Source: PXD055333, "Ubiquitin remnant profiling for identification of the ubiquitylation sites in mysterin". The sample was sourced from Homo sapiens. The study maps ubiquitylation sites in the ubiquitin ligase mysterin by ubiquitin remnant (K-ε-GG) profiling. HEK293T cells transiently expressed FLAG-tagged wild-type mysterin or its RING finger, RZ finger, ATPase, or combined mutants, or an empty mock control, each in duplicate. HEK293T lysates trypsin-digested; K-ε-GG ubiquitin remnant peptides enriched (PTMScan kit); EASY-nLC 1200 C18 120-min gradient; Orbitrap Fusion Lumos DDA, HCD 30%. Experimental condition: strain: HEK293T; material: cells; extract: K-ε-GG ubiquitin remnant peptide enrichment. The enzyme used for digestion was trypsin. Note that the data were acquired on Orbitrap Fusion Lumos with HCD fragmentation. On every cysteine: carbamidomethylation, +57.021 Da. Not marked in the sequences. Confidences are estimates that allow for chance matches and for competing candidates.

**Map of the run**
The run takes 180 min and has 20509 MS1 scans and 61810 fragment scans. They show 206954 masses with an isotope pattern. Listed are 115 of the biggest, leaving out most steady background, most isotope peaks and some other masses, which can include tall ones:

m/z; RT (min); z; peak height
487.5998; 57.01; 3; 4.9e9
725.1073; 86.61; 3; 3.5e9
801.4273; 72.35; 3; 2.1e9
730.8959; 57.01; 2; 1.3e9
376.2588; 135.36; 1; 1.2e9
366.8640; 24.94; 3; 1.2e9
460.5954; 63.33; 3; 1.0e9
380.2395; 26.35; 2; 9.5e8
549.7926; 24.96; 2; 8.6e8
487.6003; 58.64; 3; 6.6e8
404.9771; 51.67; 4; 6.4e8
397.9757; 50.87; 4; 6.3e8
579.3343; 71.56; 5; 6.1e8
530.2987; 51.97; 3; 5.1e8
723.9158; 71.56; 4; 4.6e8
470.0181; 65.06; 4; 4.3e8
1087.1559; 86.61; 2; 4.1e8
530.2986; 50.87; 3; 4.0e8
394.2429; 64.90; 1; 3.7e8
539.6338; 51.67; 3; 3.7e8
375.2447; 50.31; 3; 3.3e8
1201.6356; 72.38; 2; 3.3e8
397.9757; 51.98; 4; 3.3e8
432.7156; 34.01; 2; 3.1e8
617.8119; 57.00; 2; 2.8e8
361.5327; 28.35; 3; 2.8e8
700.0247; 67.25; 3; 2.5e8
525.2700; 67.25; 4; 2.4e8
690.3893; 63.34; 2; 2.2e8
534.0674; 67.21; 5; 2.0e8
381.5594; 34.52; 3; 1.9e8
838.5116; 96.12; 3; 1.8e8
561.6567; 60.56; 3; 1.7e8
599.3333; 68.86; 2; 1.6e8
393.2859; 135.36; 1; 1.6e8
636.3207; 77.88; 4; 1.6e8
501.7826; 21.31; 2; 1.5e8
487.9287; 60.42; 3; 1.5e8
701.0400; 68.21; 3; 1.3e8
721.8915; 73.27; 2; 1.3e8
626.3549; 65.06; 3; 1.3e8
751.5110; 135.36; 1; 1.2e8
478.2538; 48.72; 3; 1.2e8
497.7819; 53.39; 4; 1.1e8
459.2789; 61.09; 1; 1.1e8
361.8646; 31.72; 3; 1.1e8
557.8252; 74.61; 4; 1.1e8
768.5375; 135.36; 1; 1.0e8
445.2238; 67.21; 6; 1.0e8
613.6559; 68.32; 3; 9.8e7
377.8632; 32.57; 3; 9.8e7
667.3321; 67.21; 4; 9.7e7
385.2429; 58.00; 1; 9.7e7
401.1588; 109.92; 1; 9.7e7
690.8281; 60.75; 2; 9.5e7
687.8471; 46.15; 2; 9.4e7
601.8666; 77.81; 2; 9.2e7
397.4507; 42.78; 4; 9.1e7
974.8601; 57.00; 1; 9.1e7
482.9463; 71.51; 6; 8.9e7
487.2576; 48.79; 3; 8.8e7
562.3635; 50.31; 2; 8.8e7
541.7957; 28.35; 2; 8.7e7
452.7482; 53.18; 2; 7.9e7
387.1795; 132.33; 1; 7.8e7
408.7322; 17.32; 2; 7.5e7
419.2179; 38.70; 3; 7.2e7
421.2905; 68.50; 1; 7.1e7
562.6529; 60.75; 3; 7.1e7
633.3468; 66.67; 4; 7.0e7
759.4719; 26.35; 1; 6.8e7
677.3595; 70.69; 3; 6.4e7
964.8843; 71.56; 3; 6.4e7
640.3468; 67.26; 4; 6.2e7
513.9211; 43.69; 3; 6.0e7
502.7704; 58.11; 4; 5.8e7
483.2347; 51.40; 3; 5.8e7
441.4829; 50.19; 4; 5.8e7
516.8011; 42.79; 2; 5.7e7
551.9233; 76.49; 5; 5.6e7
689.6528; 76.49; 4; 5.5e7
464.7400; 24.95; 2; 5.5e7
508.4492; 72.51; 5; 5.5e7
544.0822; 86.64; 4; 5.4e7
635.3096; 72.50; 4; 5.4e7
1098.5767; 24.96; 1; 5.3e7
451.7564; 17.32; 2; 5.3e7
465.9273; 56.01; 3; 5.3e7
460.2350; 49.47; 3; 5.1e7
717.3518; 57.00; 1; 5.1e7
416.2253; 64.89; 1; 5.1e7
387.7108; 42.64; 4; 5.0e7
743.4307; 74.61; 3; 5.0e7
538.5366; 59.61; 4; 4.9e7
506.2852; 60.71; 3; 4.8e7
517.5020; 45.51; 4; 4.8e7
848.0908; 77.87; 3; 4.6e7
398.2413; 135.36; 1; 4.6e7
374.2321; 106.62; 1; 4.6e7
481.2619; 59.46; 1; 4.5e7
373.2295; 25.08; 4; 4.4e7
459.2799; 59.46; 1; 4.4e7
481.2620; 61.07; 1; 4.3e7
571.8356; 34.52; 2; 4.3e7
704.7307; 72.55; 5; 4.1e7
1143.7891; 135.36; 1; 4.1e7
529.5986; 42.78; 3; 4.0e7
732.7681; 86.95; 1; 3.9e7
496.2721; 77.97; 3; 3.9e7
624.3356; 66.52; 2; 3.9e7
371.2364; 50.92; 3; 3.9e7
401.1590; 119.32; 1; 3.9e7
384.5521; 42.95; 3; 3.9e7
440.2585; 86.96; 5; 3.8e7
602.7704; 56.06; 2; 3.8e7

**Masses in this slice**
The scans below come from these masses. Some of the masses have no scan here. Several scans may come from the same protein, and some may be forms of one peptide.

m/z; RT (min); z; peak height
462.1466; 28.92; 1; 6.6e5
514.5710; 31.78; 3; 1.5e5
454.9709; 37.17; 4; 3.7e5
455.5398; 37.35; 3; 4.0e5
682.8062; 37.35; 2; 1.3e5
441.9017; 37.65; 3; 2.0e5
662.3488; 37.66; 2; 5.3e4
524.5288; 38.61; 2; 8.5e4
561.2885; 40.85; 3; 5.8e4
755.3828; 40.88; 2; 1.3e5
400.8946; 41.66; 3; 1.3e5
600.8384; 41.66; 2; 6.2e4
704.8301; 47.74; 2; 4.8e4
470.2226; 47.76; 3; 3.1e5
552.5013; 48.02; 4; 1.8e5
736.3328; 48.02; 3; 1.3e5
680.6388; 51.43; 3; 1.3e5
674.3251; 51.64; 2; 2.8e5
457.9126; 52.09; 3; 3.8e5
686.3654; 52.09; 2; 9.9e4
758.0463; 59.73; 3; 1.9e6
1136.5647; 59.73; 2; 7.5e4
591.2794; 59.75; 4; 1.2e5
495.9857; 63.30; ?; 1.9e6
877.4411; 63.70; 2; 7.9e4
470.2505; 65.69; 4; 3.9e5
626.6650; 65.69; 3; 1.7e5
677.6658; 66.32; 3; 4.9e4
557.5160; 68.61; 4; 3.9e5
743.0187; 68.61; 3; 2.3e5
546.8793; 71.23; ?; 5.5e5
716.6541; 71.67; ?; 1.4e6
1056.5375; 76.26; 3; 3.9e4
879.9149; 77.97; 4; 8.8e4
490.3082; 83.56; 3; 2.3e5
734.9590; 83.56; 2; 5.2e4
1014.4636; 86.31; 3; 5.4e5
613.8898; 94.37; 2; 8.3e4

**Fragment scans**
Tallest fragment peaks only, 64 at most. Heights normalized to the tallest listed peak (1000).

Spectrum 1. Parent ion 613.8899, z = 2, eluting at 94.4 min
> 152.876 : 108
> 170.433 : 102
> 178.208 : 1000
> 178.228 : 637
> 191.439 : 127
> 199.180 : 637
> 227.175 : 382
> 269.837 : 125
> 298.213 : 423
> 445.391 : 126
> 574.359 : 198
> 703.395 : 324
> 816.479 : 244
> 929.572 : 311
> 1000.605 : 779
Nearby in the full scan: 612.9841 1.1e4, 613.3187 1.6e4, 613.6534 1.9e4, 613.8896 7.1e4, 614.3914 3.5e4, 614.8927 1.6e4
Plausible peptides:
1. LIALLEVLSQK, probability 0.99
From: Filamin-A (FLNA, P21333) (or a close relative)
Matched peaks:
ion	m/z
a2	199.18
b2	227.18
b3	298.21
y5	574.36
y6	703.40
y7	816.48
y8	929.57
y9	1000.61

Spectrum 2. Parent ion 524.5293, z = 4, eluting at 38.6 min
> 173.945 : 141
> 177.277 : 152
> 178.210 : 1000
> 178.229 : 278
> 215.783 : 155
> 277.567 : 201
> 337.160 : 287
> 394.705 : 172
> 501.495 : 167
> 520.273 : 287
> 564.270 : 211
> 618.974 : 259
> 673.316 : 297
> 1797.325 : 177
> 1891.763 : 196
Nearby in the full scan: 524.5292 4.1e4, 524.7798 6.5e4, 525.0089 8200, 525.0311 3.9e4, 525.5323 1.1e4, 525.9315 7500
Plausible peptides:
1. K(+114.04)LALKYHPDKNPNEGEK, probability 0.30
2. KLALK(+114.04)YHPDKNPNEGEK, probability 0.25
From: DnaJ homolog subfamily A member 1 (DNAJA1, P31689), if the peptide is right
Matched peaks, assuming the first:
ion	m/z
y6++	337.16
p-NH3++++	520.27
y10++	564.27
y6	673.32

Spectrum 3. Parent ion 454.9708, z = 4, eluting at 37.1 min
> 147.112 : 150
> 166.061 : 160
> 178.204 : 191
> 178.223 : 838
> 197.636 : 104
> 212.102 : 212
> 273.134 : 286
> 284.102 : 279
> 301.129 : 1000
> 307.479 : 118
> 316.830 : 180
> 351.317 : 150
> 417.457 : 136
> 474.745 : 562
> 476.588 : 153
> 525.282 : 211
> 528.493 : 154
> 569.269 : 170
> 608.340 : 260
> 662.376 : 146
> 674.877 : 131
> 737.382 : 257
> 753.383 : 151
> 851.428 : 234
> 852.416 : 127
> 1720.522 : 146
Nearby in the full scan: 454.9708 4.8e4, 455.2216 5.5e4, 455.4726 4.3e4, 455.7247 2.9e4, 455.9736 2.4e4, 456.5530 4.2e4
Plausible peptides:
1. YHPDK(+114.04)NPNEGEKFK, probability 0.90
From: DnaJ homolog subfamily A member 1 (DNAJA1, P31689)
Matched peaks:
ion	m/z
y1	147.11
int. NP	212.10
a2	273.13
b2	301.13
y8+++	316.83
y8++	474.75
int. PDK(+114.04)N	569.27
y5	608.34
y6	737.38
y7	851.43

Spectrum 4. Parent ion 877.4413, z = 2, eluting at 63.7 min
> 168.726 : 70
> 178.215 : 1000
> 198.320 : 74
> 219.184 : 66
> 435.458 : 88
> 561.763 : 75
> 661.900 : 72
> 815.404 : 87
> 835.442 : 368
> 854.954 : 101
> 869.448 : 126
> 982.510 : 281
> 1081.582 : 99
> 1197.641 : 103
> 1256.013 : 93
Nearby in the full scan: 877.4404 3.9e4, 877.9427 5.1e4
Plausible peptides:
1. LVTDEDVFPTK(+114.04)YGR, probability 0.60
From: MOB kinase activator 2 (MOB2, Q70IA6), if the peptide is right
Matched peaks:
ion	m/z
y6	835.44
y7	982.51
y8	1081.58

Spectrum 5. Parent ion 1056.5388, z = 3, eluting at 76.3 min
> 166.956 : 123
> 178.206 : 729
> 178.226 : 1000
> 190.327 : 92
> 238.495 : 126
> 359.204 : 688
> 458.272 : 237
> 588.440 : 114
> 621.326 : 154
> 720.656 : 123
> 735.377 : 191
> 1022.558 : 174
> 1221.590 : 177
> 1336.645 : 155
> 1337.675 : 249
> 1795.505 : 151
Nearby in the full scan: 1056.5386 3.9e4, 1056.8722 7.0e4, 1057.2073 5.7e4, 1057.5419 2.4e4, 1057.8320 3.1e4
Plausible peptides:
1. VQGPK(+114.04)GLVEPVDVVDNADGTQTVNYVPSR, probability 0.60
From: Filamin-A (FLNA, P21333), if the peptide is right
Matched peaks:
ion	m/z
y3	359.20
y4	458.27
y5	621.33
y6	735.38
b9	1022.56
y12	1336.65

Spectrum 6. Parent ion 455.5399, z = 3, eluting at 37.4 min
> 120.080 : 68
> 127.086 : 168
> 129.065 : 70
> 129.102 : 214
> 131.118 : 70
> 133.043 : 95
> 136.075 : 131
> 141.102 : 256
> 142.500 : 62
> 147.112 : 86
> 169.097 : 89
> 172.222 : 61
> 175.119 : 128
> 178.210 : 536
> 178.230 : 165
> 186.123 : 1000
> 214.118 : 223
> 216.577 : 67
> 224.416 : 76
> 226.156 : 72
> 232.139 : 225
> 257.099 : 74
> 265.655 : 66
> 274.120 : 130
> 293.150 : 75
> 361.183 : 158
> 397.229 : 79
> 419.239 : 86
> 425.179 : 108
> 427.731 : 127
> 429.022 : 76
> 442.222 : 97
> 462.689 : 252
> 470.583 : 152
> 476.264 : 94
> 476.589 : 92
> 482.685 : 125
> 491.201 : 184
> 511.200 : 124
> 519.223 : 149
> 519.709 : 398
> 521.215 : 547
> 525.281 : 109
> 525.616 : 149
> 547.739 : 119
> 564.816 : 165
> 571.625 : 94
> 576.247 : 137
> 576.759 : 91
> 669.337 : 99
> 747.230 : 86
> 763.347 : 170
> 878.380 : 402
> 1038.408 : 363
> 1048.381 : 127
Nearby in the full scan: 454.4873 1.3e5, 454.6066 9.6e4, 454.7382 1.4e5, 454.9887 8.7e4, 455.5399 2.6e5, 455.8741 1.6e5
Plausible peptides:
1. NVICDK(+114.04)CEGR, probability 0.99
From: DnaJ homolog subfamily A member 1 (DNAJA1, P31689)
Matched peaks:
ion	m/z
imm(C(cam))	133.04
y1	175.12
a2	186.12
b2	214.12
y2	232.14
int. IC	274.12
y3	361.18
y7-NH3++	511.20
y7++	519.71
y4	521.22
y8++	576.25
y5	763.35
y6	878.38
y7	1038.41

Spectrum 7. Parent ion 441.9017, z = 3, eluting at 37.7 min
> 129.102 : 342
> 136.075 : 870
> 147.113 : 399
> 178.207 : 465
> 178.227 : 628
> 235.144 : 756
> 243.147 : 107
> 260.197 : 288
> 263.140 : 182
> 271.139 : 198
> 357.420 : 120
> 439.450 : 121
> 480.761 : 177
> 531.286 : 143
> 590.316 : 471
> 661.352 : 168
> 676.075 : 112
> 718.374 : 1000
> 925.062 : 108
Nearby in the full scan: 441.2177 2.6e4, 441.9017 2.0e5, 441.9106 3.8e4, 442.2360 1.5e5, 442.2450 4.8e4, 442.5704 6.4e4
Plausible peptides:
1. VYTK(+114.04)GAGSGELK, probability 0.99
From: Filamin-A (FLNA, P21333)
Matched peaks:
ion	m/z
y1-H2O	129.10
imm(Y)	136.08
y1	147.11
a2	235.14
y2	260.20
b2	263.14
y9++	480.76
y10++	531.29
y6	590.32
y7	661.35
y8	718.37

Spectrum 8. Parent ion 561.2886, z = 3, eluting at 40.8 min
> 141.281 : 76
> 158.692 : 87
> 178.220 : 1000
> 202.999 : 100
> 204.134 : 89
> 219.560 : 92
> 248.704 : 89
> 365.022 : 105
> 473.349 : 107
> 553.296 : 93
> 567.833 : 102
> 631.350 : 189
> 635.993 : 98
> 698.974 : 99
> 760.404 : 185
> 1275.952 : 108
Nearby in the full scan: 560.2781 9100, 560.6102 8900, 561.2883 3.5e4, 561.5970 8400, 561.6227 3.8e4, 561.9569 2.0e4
Plausible peptides:
1. ISK(+114.04)YSQTESQQIR, probability 0.60
From: Polyamine-transporting ATPase 13A3 (ATP13A3, Q9H7F0), if the peptide is right
Matched peaks:
ion	m/z
y5	631.35
y6	760.40

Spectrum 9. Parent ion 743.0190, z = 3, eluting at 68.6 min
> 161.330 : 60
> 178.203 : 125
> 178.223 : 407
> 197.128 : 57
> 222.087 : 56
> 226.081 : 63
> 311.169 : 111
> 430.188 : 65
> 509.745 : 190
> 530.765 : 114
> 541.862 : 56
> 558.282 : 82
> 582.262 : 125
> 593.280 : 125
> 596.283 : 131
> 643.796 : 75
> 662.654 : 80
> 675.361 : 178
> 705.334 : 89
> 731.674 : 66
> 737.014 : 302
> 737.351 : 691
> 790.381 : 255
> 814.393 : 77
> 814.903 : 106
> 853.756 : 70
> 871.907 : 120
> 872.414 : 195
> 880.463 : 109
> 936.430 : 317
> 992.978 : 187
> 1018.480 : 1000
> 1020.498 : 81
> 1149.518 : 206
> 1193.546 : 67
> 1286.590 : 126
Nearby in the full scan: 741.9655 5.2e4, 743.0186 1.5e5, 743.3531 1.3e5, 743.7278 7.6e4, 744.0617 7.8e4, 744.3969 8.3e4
Plausible peptides:
1. QNIEDK(+114.04)VHMPMDCINIR, probability 0.99
From: Pleckstrin homology domain-containing family B member 2 (PLEKHB2, Q96CS7)
Matched peaks:
ion	m/z
b2-NH3	226.08
y8++	509.75
b8-H2O++	530.77
b5-H2O	582.26
b9-H2O++	596.28
y10++	643.80
y5	675.36
p-H2O+++	737.01
p-NH3+++	737.35
y6	790.38
y12++	814.39
y13++	871.91
y13++ iso1	872.41
y14++	936.43
y15++	992.98
y8	1018.48
y9	1149.52
y10	1286.59

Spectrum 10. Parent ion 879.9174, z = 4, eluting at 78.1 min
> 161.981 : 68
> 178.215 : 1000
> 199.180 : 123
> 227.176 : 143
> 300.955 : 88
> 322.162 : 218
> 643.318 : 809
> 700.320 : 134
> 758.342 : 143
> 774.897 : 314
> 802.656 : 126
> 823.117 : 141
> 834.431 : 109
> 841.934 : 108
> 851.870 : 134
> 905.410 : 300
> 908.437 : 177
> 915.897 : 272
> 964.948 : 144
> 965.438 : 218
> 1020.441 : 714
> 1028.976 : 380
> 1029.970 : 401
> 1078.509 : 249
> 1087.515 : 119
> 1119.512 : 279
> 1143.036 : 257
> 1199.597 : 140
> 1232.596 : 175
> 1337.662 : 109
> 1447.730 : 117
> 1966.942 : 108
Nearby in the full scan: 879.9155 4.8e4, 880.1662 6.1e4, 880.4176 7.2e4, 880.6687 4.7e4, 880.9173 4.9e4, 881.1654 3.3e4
Plausible peptides:
1. LLPERK(+114.04)EVEETDEMDQVELVDFDPNQER, probability 0.90
From: DnaJ homolog subfamily A member 1 (DNAJA1, P31689)
Matched peaks:
ion	m/z
a2	199.18
b2	227.18
y5++	322.16
y5	643.32
y6	758.34
y7	905.41
b15++	964.95
y8	1020.44
b16++	1028.98
b17++	1078.51
y9	1119.51
b18++	1143.04
b19++	1199.60
y10	1232.60

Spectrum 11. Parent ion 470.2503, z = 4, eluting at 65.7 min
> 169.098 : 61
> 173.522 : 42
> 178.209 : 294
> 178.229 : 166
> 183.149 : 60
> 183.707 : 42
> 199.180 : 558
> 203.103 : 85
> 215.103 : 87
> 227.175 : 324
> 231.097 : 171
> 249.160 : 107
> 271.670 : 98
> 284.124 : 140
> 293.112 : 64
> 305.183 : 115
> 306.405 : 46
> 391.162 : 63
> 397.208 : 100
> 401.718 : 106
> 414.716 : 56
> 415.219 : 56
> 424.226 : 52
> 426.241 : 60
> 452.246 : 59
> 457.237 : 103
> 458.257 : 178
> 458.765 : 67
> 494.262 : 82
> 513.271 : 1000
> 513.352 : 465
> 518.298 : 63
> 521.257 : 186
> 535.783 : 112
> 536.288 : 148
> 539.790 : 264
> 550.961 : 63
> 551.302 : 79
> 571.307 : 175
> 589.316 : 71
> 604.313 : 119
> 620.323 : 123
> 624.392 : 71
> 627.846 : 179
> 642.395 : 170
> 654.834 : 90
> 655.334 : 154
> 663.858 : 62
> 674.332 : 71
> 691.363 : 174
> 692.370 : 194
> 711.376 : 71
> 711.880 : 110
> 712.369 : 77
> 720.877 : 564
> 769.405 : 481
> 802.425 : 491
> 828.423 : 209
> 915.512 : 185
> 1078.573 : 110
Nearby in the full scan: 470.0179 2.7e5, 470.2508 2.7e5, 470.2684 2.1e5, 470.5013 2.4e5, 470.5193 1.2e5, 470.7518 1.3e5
Plausible peptides:
1. VDK(+114.04)ITEYLCEPLRK, probability 0.99
From: AP-1 complex subunit beta-1 (AP1B1, Q10567) (or a close relative)
Matched peaks:
ion	m/z
b2	215.10
y6++	401.72
b3	457.24
y7++	458.26
y4	513.35
y8++	539.79
y9++	604.31
y5-H2O	624.39
y5	642.40
y10++	654.83
y11++	711.38
y11++ iso1	711.88
y6	802.43
y7	915.51
y8	1078.57

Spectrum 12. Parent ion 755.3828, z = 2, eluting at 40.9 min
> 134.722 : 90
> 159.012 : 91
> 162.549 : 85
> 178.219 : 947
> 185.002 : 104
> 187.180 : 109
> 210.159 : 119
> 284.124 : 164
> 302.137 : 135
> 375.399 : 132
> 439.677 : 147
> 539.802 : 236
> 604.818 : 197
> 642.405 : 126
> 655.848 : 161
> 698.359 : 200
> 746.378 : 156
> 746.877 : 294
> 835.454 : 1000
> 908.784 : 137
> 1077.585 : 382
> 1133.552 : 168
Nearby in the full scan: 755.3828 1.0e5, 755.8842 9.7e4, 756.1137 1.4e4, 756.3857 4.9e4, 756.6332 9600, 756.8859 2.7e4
Plausible peptides:
1. EATMK(+114.04)GSSSASIVK, probability 0.60
From: Desmoglein-2 (DSG2, Q14126), if the peptide is right
Matched peaks:
ion	m/z
b3-H2O	284.12
b3	302.14
y11++	604.82
p-H2O++	746.38
p-NH3++	746.88
y9	835.45
y10	1077.59

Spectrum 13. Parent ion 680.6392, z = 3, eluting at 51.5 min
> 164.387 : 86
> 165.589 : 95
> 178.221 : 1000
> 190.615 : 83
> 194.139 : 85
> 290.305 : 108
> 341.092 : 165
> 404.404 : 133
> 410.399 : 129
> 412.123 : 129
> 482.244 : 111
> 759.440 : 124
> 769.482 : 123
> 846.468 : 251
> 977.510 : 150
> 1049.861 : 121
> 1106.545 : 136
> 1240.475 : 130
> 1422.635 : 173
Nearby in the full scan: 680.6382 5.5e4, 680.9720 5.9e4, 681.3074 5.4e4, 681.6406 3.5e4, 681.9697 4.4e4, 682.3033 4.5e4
Plausible peptides:
1. ECSAGLDSNEMSLQEK(+114.04)K, probability 0.80
2. ECSAGLDSNEMSLQEKK(+114.04), probability 0.05
From: HEAT repeat-containing protein 3 (HEATR3, Q7Z4Q2)
Matched peaks, assuming the first:
ion	m/z
y5	759.44
y6	846.47
y7	977.51
y8	1106.55
y11	1422.64

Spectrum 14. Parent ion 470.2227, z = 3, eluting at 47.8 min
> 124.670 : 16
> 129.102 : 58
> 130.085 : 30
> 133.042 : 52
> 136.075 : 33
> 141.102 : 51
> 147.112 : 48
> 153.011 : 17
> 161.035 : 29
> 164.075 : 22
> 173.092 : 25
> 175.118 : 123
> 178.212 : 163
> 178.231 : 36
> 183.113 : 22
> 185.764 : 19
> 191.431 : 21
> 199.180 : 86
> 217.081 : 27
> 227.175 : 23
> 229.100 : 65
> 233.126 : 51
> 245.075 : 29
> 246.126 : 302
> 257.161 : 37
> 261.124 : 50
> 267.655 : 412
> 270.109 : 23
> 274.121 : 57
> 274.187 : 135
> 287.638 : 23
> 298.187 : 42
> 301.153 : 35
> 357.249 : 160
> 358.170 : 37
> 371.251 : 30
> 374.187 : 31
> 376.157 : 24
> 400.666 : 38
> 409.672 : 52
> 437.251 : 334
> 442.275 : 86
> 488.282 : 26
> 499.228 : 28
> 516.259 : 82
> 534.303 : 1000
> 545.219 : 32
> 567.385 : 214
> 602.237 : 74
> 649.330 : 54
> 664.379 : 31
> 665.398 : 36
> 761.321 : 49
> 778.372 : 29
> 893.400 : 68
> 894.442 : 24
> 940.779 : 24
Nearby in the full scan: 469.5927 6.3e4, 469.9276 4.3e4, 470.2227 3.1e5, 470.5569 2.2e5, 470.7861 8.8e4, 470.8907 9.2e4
Plausible peptides:
1. CLK(+114.04)DEDPYVR, probability 0.99
From: AP-1 complex subunit beta-1 (AP1B1, Q10567) (or a close relative)
Matched peaks:
ion	m/z
a1	133.04
imm(Y)	136.08
y1	175.12
int. DE-CO	217.08
int. PY-CO	233.13
int. DE	245.08
a2	246.13
y2-NH3	257.16
int. PY	261.12
y4++	267.66
b2	274.12
y2	274.19
int. K(+114.04)D	358.17
y3	437.25
b3-NH3	499.23
b3	516.26
y4	534.30
int. K(+114.04)DED	602.24
y5	649.33
y6	778.37
y7	893.40

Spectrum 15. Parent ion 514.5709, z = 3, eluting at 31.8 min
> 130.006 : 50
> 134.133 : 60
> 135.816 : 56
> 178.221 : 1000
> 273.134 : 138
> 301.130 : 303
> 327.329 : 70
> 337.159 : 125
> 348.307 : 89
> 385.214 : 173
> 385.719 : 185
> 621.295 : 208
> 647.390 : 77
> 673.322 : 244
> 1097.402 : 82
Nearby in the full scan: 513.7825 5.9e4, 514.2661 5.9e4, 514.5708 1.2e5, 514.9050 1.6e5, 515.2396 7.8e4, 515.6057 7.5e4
Plausible peptides:
1. YHPDK(+114.04)NPNEGEK, probability 0.60
From: DnaJ homolog subfamily A member 1 (DNAJA1, P31689), if the peptide is right
Matched peaks:
ion	m/z
a2	273.13
b2	301.13
y6++	337.16
y10++	621.30
y6	673.32

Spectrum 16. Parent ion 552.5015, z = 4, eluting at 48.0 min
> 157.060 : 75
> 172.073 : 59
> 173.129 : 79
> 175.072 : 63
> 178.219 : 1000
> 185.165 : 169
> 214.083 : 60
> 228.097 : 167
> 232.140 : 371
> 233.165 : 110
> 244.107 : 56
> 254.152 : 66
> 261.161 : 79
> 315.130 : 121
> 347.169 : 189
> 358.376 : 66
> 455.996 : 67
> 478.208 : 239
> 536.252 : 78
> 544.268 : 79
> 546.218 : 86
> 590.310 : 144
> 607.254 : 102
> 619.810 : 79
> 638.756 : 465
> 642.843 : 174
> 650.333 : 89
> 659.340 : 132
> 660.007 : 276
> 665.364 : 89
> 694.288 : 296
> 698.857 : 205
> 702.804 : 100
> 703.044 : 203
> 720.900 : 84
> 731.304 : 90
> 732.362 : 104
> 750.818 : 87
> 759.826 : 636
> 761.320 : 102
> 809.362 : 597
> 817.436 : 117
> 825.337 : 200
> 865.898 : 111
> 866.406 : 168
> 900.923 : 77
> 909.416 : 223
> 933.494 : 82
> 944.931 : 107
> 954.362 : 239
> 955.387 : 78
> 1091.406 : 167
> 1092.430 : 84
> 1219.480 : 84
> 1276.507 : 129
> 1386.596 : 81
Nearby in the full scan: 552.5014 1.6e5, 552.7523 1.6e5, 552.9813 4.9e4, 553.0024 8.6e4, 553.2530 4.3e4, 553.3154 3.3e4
Plausible peptides:
1. GSSSASIVK(+114.04)GQHEMSEMDGR, probability 0.99
From: Desmoglein-2 (DSG2, Q14126)
Matched peaks:
ion	m/z
int. SS-H2O	157.06
int. SS	175.07
b3-H2O	214.08
y2	232.14
y3	347.17
y4	478.21
y9++	546.22
y5	607.25
y11++	638.76
y6	694.29
y12-H2O++	750.82
y12++	759.83
y13++	809.36
y7	825.34
y14++	865.90
y14++ iso1	866.41
y15++	909.42
y16++	944.93
y8	954.36
y9	1091.41
y10	1219.48
y11	1276.51

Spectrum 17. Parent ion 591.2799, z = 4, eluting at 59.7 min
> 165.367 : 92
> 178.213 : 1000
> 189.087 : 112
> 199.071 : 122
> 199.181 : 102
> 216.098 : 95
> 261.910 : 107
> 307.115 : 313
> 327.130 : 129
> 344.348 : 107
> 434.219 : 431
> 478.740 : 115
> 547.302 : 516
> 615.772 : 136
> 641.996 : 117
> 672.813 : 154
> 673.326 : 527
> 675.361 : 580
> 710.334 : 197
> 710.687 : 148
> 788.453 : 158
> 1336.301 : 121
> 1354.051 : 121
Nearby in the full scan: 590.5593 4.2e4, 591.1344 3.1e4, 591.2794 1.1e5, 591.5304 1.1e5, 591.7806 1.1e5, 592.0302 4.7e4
Plausible peptides:
1. DTQPPDGKSK(+114.04)DCMLQIVCR, probability 0.45
2. DTQPPDGK(+114.04)SKDCMLQIVCR, probability 0.45
From: Pleckstrin homology domain-containing family B member 2 (PLEKHB2, Q96CS7)
Matched peaks, assuming the first:
ion	m/z
a2	189.09
b2-H2O	199.07
b3-H2O	327.13
y3	434.22
y4	547.30
y16+++	673.33
y5	675.36
y10-NH3++	710.33
y6	788.45

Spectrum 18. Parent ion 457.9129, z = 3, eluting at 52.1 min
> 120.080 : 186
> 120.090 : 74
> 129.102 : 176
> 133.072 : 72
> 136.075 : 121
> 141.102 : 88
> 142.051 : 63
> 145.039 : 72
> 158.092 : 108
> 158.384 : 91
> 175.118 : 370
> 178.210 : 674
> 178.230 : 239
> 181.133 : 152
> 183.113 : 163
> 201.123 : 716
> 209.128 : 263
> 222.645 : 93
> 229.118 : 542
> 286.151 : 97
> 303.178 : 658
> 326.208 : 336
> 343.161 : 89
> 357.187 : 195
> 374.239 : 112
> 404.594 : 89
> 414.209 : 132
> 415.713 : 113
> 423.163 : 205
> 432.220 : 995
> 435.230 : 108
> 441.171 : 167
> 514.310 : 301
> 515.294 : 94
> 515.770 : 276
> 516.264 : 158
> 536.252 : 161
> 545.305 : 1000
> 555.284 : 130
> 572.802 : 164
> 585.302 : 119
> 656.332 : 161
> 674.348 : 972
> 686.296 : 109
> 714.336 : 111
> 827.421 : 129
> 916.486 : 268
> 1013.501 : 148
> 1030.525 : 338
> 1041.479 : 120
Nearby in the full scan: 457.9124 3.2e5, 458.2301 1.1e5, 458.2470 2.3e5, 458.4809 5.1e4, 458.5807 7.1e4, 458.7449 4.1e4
Plausible peptides:
1. IDINK(+114.04)EIEQR, probability 0.99
From: Desmoglein-2 (DSG2, Q14126)
Matched peaks:
ion	m/z
y1-NH3	158.09
y1	175.12
a2	201.12
b2	229.12
y2-NH3	286.15
y2	303.18
int. DIN	343.16
int. NK(+114.04)	357.19
y3-H2O	414.21
y3	432.22
y7++	515.77
y4	545.31
int. DINK(+114.04)	585.30
y5-H2O	656.33
y5	674.35
b6	827.42
y6	916.49
y7-NH3	1013.50
y7	1030.53

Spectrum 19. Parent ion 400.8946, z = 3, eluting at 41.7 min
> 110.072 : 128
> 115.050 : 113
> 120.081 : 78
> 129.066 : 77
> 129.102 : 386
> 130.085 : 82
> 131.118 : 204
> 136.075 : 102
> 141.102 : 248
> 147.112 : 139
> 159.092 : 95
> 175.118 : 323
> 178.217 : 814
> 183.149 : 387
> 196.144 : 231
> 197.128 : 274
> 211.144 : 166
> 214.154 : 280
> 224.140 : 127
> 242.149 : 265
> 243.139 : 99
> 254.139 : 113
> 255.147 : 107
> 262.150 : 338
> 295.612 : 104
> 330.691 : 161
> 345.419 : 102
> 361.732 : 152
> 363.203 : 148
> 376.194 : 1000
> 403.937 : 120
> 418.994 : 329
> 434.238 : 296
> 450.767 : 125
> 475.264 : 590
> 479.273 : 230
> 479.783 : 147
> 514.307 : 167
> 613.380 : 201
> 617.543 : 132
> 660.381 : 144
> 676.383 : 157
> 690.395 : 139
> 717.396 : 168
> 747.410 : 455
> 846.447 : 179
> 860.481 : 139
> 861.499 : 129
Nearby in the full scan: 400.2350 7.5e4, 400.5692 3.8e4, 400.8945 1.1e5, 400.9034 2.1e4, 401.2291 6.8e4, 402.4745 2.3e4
Plausible peptides:
1. QILEK(+114.04)VNSR, probability 0.99
From: G protein-coupled receptor kinase 6 (GRK6, P43250)
Matched peaks:
ion	m/z
y1	175.12
a2	214.15
b2-H2O	224.14
b2	242.15
y2	262.15
y3	376.19
y4	475.26
y5	717.40
y6	846.45

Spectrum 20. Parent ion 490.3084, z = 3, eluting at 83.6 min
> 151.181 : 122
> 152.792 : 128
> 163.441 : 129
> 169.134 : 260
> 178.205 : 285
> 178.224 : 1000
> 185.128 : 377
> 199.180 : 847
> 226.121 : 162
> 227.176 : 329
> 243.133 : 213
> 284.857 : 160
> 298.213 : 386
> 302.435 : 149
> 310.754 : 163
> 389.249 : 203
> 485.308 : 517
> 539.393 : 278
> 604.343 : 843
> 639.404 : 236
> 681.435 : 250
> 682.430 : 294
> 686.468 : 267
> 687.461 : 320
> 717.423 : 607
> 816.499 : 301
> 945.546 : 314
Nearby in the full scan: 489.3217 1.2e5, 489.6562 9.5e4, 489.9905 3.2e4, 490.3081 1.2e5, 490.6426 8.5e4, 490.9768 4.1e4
Compared with scan 1, this peptide measures about 242.14 Da heavier. Recurring here: scan 1's b2 and b3. Shifted by that mass: that scan's y5 to 816.50 (y6 here), y6 to 945.55 (y7 here).
Plausible peptides:
1. LIALLEVLSQK(+114.04)K, probability 0.95
From: Filamin-A (FLNA, P21333)
Matched peaks:
ion	m/z
int. IA	185.13
a2	199.18
b2	227.18
int. LE	243.13
b3	298.21
y2	389.25
y4	604.34
y5	717.42
y6	816.50
y7	945.55

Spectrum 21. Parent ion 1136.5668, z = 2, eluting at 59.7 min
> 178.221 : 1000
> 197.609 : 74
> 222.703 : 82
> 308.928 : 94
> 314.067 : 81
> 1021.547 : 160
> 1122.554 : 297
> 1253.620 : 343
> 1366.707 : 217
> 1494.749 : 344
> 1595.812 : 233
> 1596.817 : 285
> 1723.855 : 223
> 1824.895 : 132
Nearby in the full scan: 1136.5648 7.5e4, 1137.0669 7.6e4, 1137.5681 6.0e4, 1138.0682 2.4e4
Plausible peptides:
1. ATQFTGATGAIMTTETTK(+114.04)TAR, probability 0.90
From: Desmoglein-2 (DSG2, Q14126)
Matched peaks:
ion	m/z
y8	1021.55
y9	1122.55
y10	1253.62
y11	1366.71
y13	1494.75
y14	1595.81
y14 iso1	1596.82
y16	1723.86
y17	1824.90

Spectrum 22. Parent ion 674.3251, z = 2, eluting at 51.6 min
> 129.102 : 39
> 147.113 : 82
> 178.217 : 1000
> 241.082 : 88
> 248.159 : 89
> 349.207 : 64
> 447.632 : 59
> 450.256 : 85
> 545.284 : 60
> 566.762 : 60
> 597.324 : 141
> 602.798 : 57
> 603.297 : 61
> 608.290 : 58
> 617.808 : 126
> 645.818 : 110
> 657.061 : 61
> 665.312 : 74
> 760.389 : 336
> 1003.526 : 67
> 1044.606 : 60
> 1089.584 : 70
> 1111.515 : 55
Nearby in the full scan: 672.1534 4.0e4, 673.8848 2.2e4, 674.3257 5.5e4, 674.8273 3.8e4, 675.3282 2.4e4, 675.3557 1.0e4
Plausible peptides:
1. (+42.01)-TDSK(+114.04)YFTTTK, probability 0.99
From: AP-1 complex subunit beta-1 (AP1B1, Q10567)
Matched peaks:
ion	m/z
y1-H2O	129.10
y1	147.11
b2-H2O	241.08
y2	248.16
y3	349.21
y4	450.26
y8++	545.28
y5	597.32
y9++	602.80
y9++ iso1	603.30
p-H2O++	665.31
y6	760.39

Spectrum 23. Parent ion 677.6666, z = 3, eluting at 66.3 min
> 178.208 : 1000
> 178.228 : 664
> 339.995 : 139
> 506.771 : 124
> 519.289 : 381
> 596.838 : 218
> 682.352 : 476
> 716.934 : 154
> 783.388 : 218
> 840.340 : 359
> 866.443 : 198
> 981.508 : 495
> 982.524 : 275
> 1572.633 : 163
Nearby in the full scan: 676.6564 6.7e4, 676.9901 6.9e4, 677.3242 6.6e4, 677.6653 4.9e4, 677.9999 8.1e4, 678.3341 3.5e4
Plausible peptides:
1. TPYEAYDPIGK(+114.04)YATATR, probability 0.90
From: Kin of IRRE-like protein 1 (KIRREL1, Q96J84)
Matched peaks:
ion	m/z
y5	519.29
y6	682.35
b7	840.34
y8	981.51

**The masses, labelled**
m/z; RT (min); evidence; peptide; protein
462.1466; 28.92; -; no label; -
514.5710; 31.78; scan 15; YHPDK(+114.04)NPNEGEK (uncertain); DNAJA1, if the peptide is right
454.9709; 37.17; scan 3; YHPDK(+114.04)NPNEGEKFK; DNAJA1
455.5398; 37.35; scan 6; NVICDK(+114.04)CEGR; DNAJA1
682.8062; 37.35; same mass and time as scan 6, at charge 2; NVICDK(+114.04)CEGR; DNAJA1
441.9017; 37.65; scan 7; VYTK(+114.04)GAGSGELK; FLNA
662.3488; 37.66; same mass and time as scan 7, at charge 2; VYTK(+114.04)GAGSGELK; FLNA
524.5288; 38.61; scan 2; K(+114.04)LALKYHPDKNPNEGEK (only a guess); DNAJA1, if the peptide is right
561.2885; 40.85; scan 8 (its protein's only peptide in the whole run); ISK(+114.04)YSQTESQQIR (uncertain); ATP13A3, if the peptide is right (rests on one peptide)
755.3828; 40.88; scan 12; EATMK(+114.04)GSSSASIVK (uncertain); DSG2, if the peptide is right
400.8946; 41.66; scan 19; QILEK(+114.04)VNSR; GRK6
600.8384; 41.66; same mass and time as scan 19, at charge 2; QILEK(+114.04)VNSR; GRK6
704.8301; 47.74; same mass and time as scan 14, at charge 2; CLK(+114.04)DEDPYVR; AP1B1 (or a close relative)
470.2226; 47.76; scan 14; CLK(+114.04)DEDPYVR; AP1B1 (or a close relative)
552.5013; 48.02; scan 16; GSSSASIVK(+114.04)GQHEMSEMDGR; DSG2
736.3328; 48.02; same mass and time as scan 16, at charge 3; GSSSASIVK(+114.04)GQHEMSEMDGR; DSG2
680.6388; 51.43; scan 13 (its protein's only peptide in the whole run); ECSAGLDSNEMSLQEK(+114.04)K (site uncertain); HEATR3 (rests on one peptide)
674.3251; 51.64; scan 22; (+42.01)-TDSK(+114.04)YFTTTK; AP1B1
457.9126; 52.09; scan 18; IDINK(+114.04)EIEQR; DSG2
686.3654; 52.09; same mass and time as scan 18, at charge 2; IDINK(+114.04)EIEQR; DSG2
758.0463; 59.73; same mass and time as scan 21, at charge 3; ATQFTGATGAIMTTETTK(+114.04)TAR; DSG2
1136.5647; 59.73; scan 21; ATQFTGATGAIMTTETTK(+114.04)TAR; DSG2
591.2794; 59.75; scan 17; DTQPPDGKSK(+114.04)DCMLQIVCR (site uncertain); PLEKHB2
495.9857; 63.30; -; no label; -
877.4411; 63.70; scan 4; LVTDEDVFPTK(+114.04)YGR (uncertain); MOB2, if the peptide is right
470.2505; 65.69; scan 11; VDK(+114.04)ITEYLCEPLRK; AP1B1 (or a close relative)
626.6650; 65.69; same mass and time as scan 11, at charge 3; VDK(+114.04)ITEYLCEPLRK; AP1B1 (or a close relative)
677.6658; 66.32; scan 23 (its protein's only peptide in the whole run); TPYEAYDPIGK(+114.04)YATATR; KIRREL1 (rests on one peptide)
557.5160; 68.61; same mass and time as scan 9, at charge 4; QNIEDK(+114.04)VHMPMDCINIR; PLEKHB2
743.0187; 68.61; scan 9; QNIEDK(+114.04)VHMPMDCINIR; PLEKHB2
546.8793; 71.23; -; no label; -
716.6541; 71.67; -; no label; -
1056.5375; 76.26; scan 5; VQGPK(+114.04)GLVEPVDVVDNADGTQTVNYVPSR (uncertain); FLNA, if the peptide is right
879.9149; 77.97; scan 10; LLPERK(+114.04)EVEETDEMDQVELVDFDPNQER; DNAJA1
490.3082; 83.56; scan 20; LIALLEVLSQK(+114.04)K; FLNA
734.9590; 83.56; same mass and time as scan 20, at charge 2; LIALLEVLSQK(+114.04)K; FLNA
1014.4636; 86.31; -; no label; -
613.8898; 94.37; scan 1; LIALLEVLSQK; FLNA (or a close relative)

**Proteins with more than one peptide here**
- Scans 1, 7 and 20: 3 peptides of Filamin-A (FLNA, P21333). These scans cover residues 77-88 and 505-516 of its 2647 residues. 1 of the peptides could also come from a close relative. Scan 5 may belong here too.
- Scans 3, 6 and 10: 3 peptides of DnaJ homolog subfamily A member 1 (DNAJA1, P31689). These scans cover residues 33-46, 131-140 and 345-372 of its 397 residues. Scans 2 and 15 may belong here too.
- Scans 9 and 17: 2 peptides of Pleckstrin homology domain-containing family B member 2 (PLEKHB2, Q96CS7). These scans cover residues 41-57 and 64-82 of its 222 residues.
- Scans 11, 14 and 22: 3 peptides of AP-1 complex subunit beta-1 (AP1B1, Q10567). These scans cover residues 2-11 and 115-138 of its 949 residues. 2 of the peptides could also come from a close relative.
- Scans 16, 18 and 21: 3 peptides of Desmoglein-2 (DSG2, Q14126). These scans cover residues 698-717, 729-749 and 845-854 of its 1118 residues. Scan 12 may belong here too.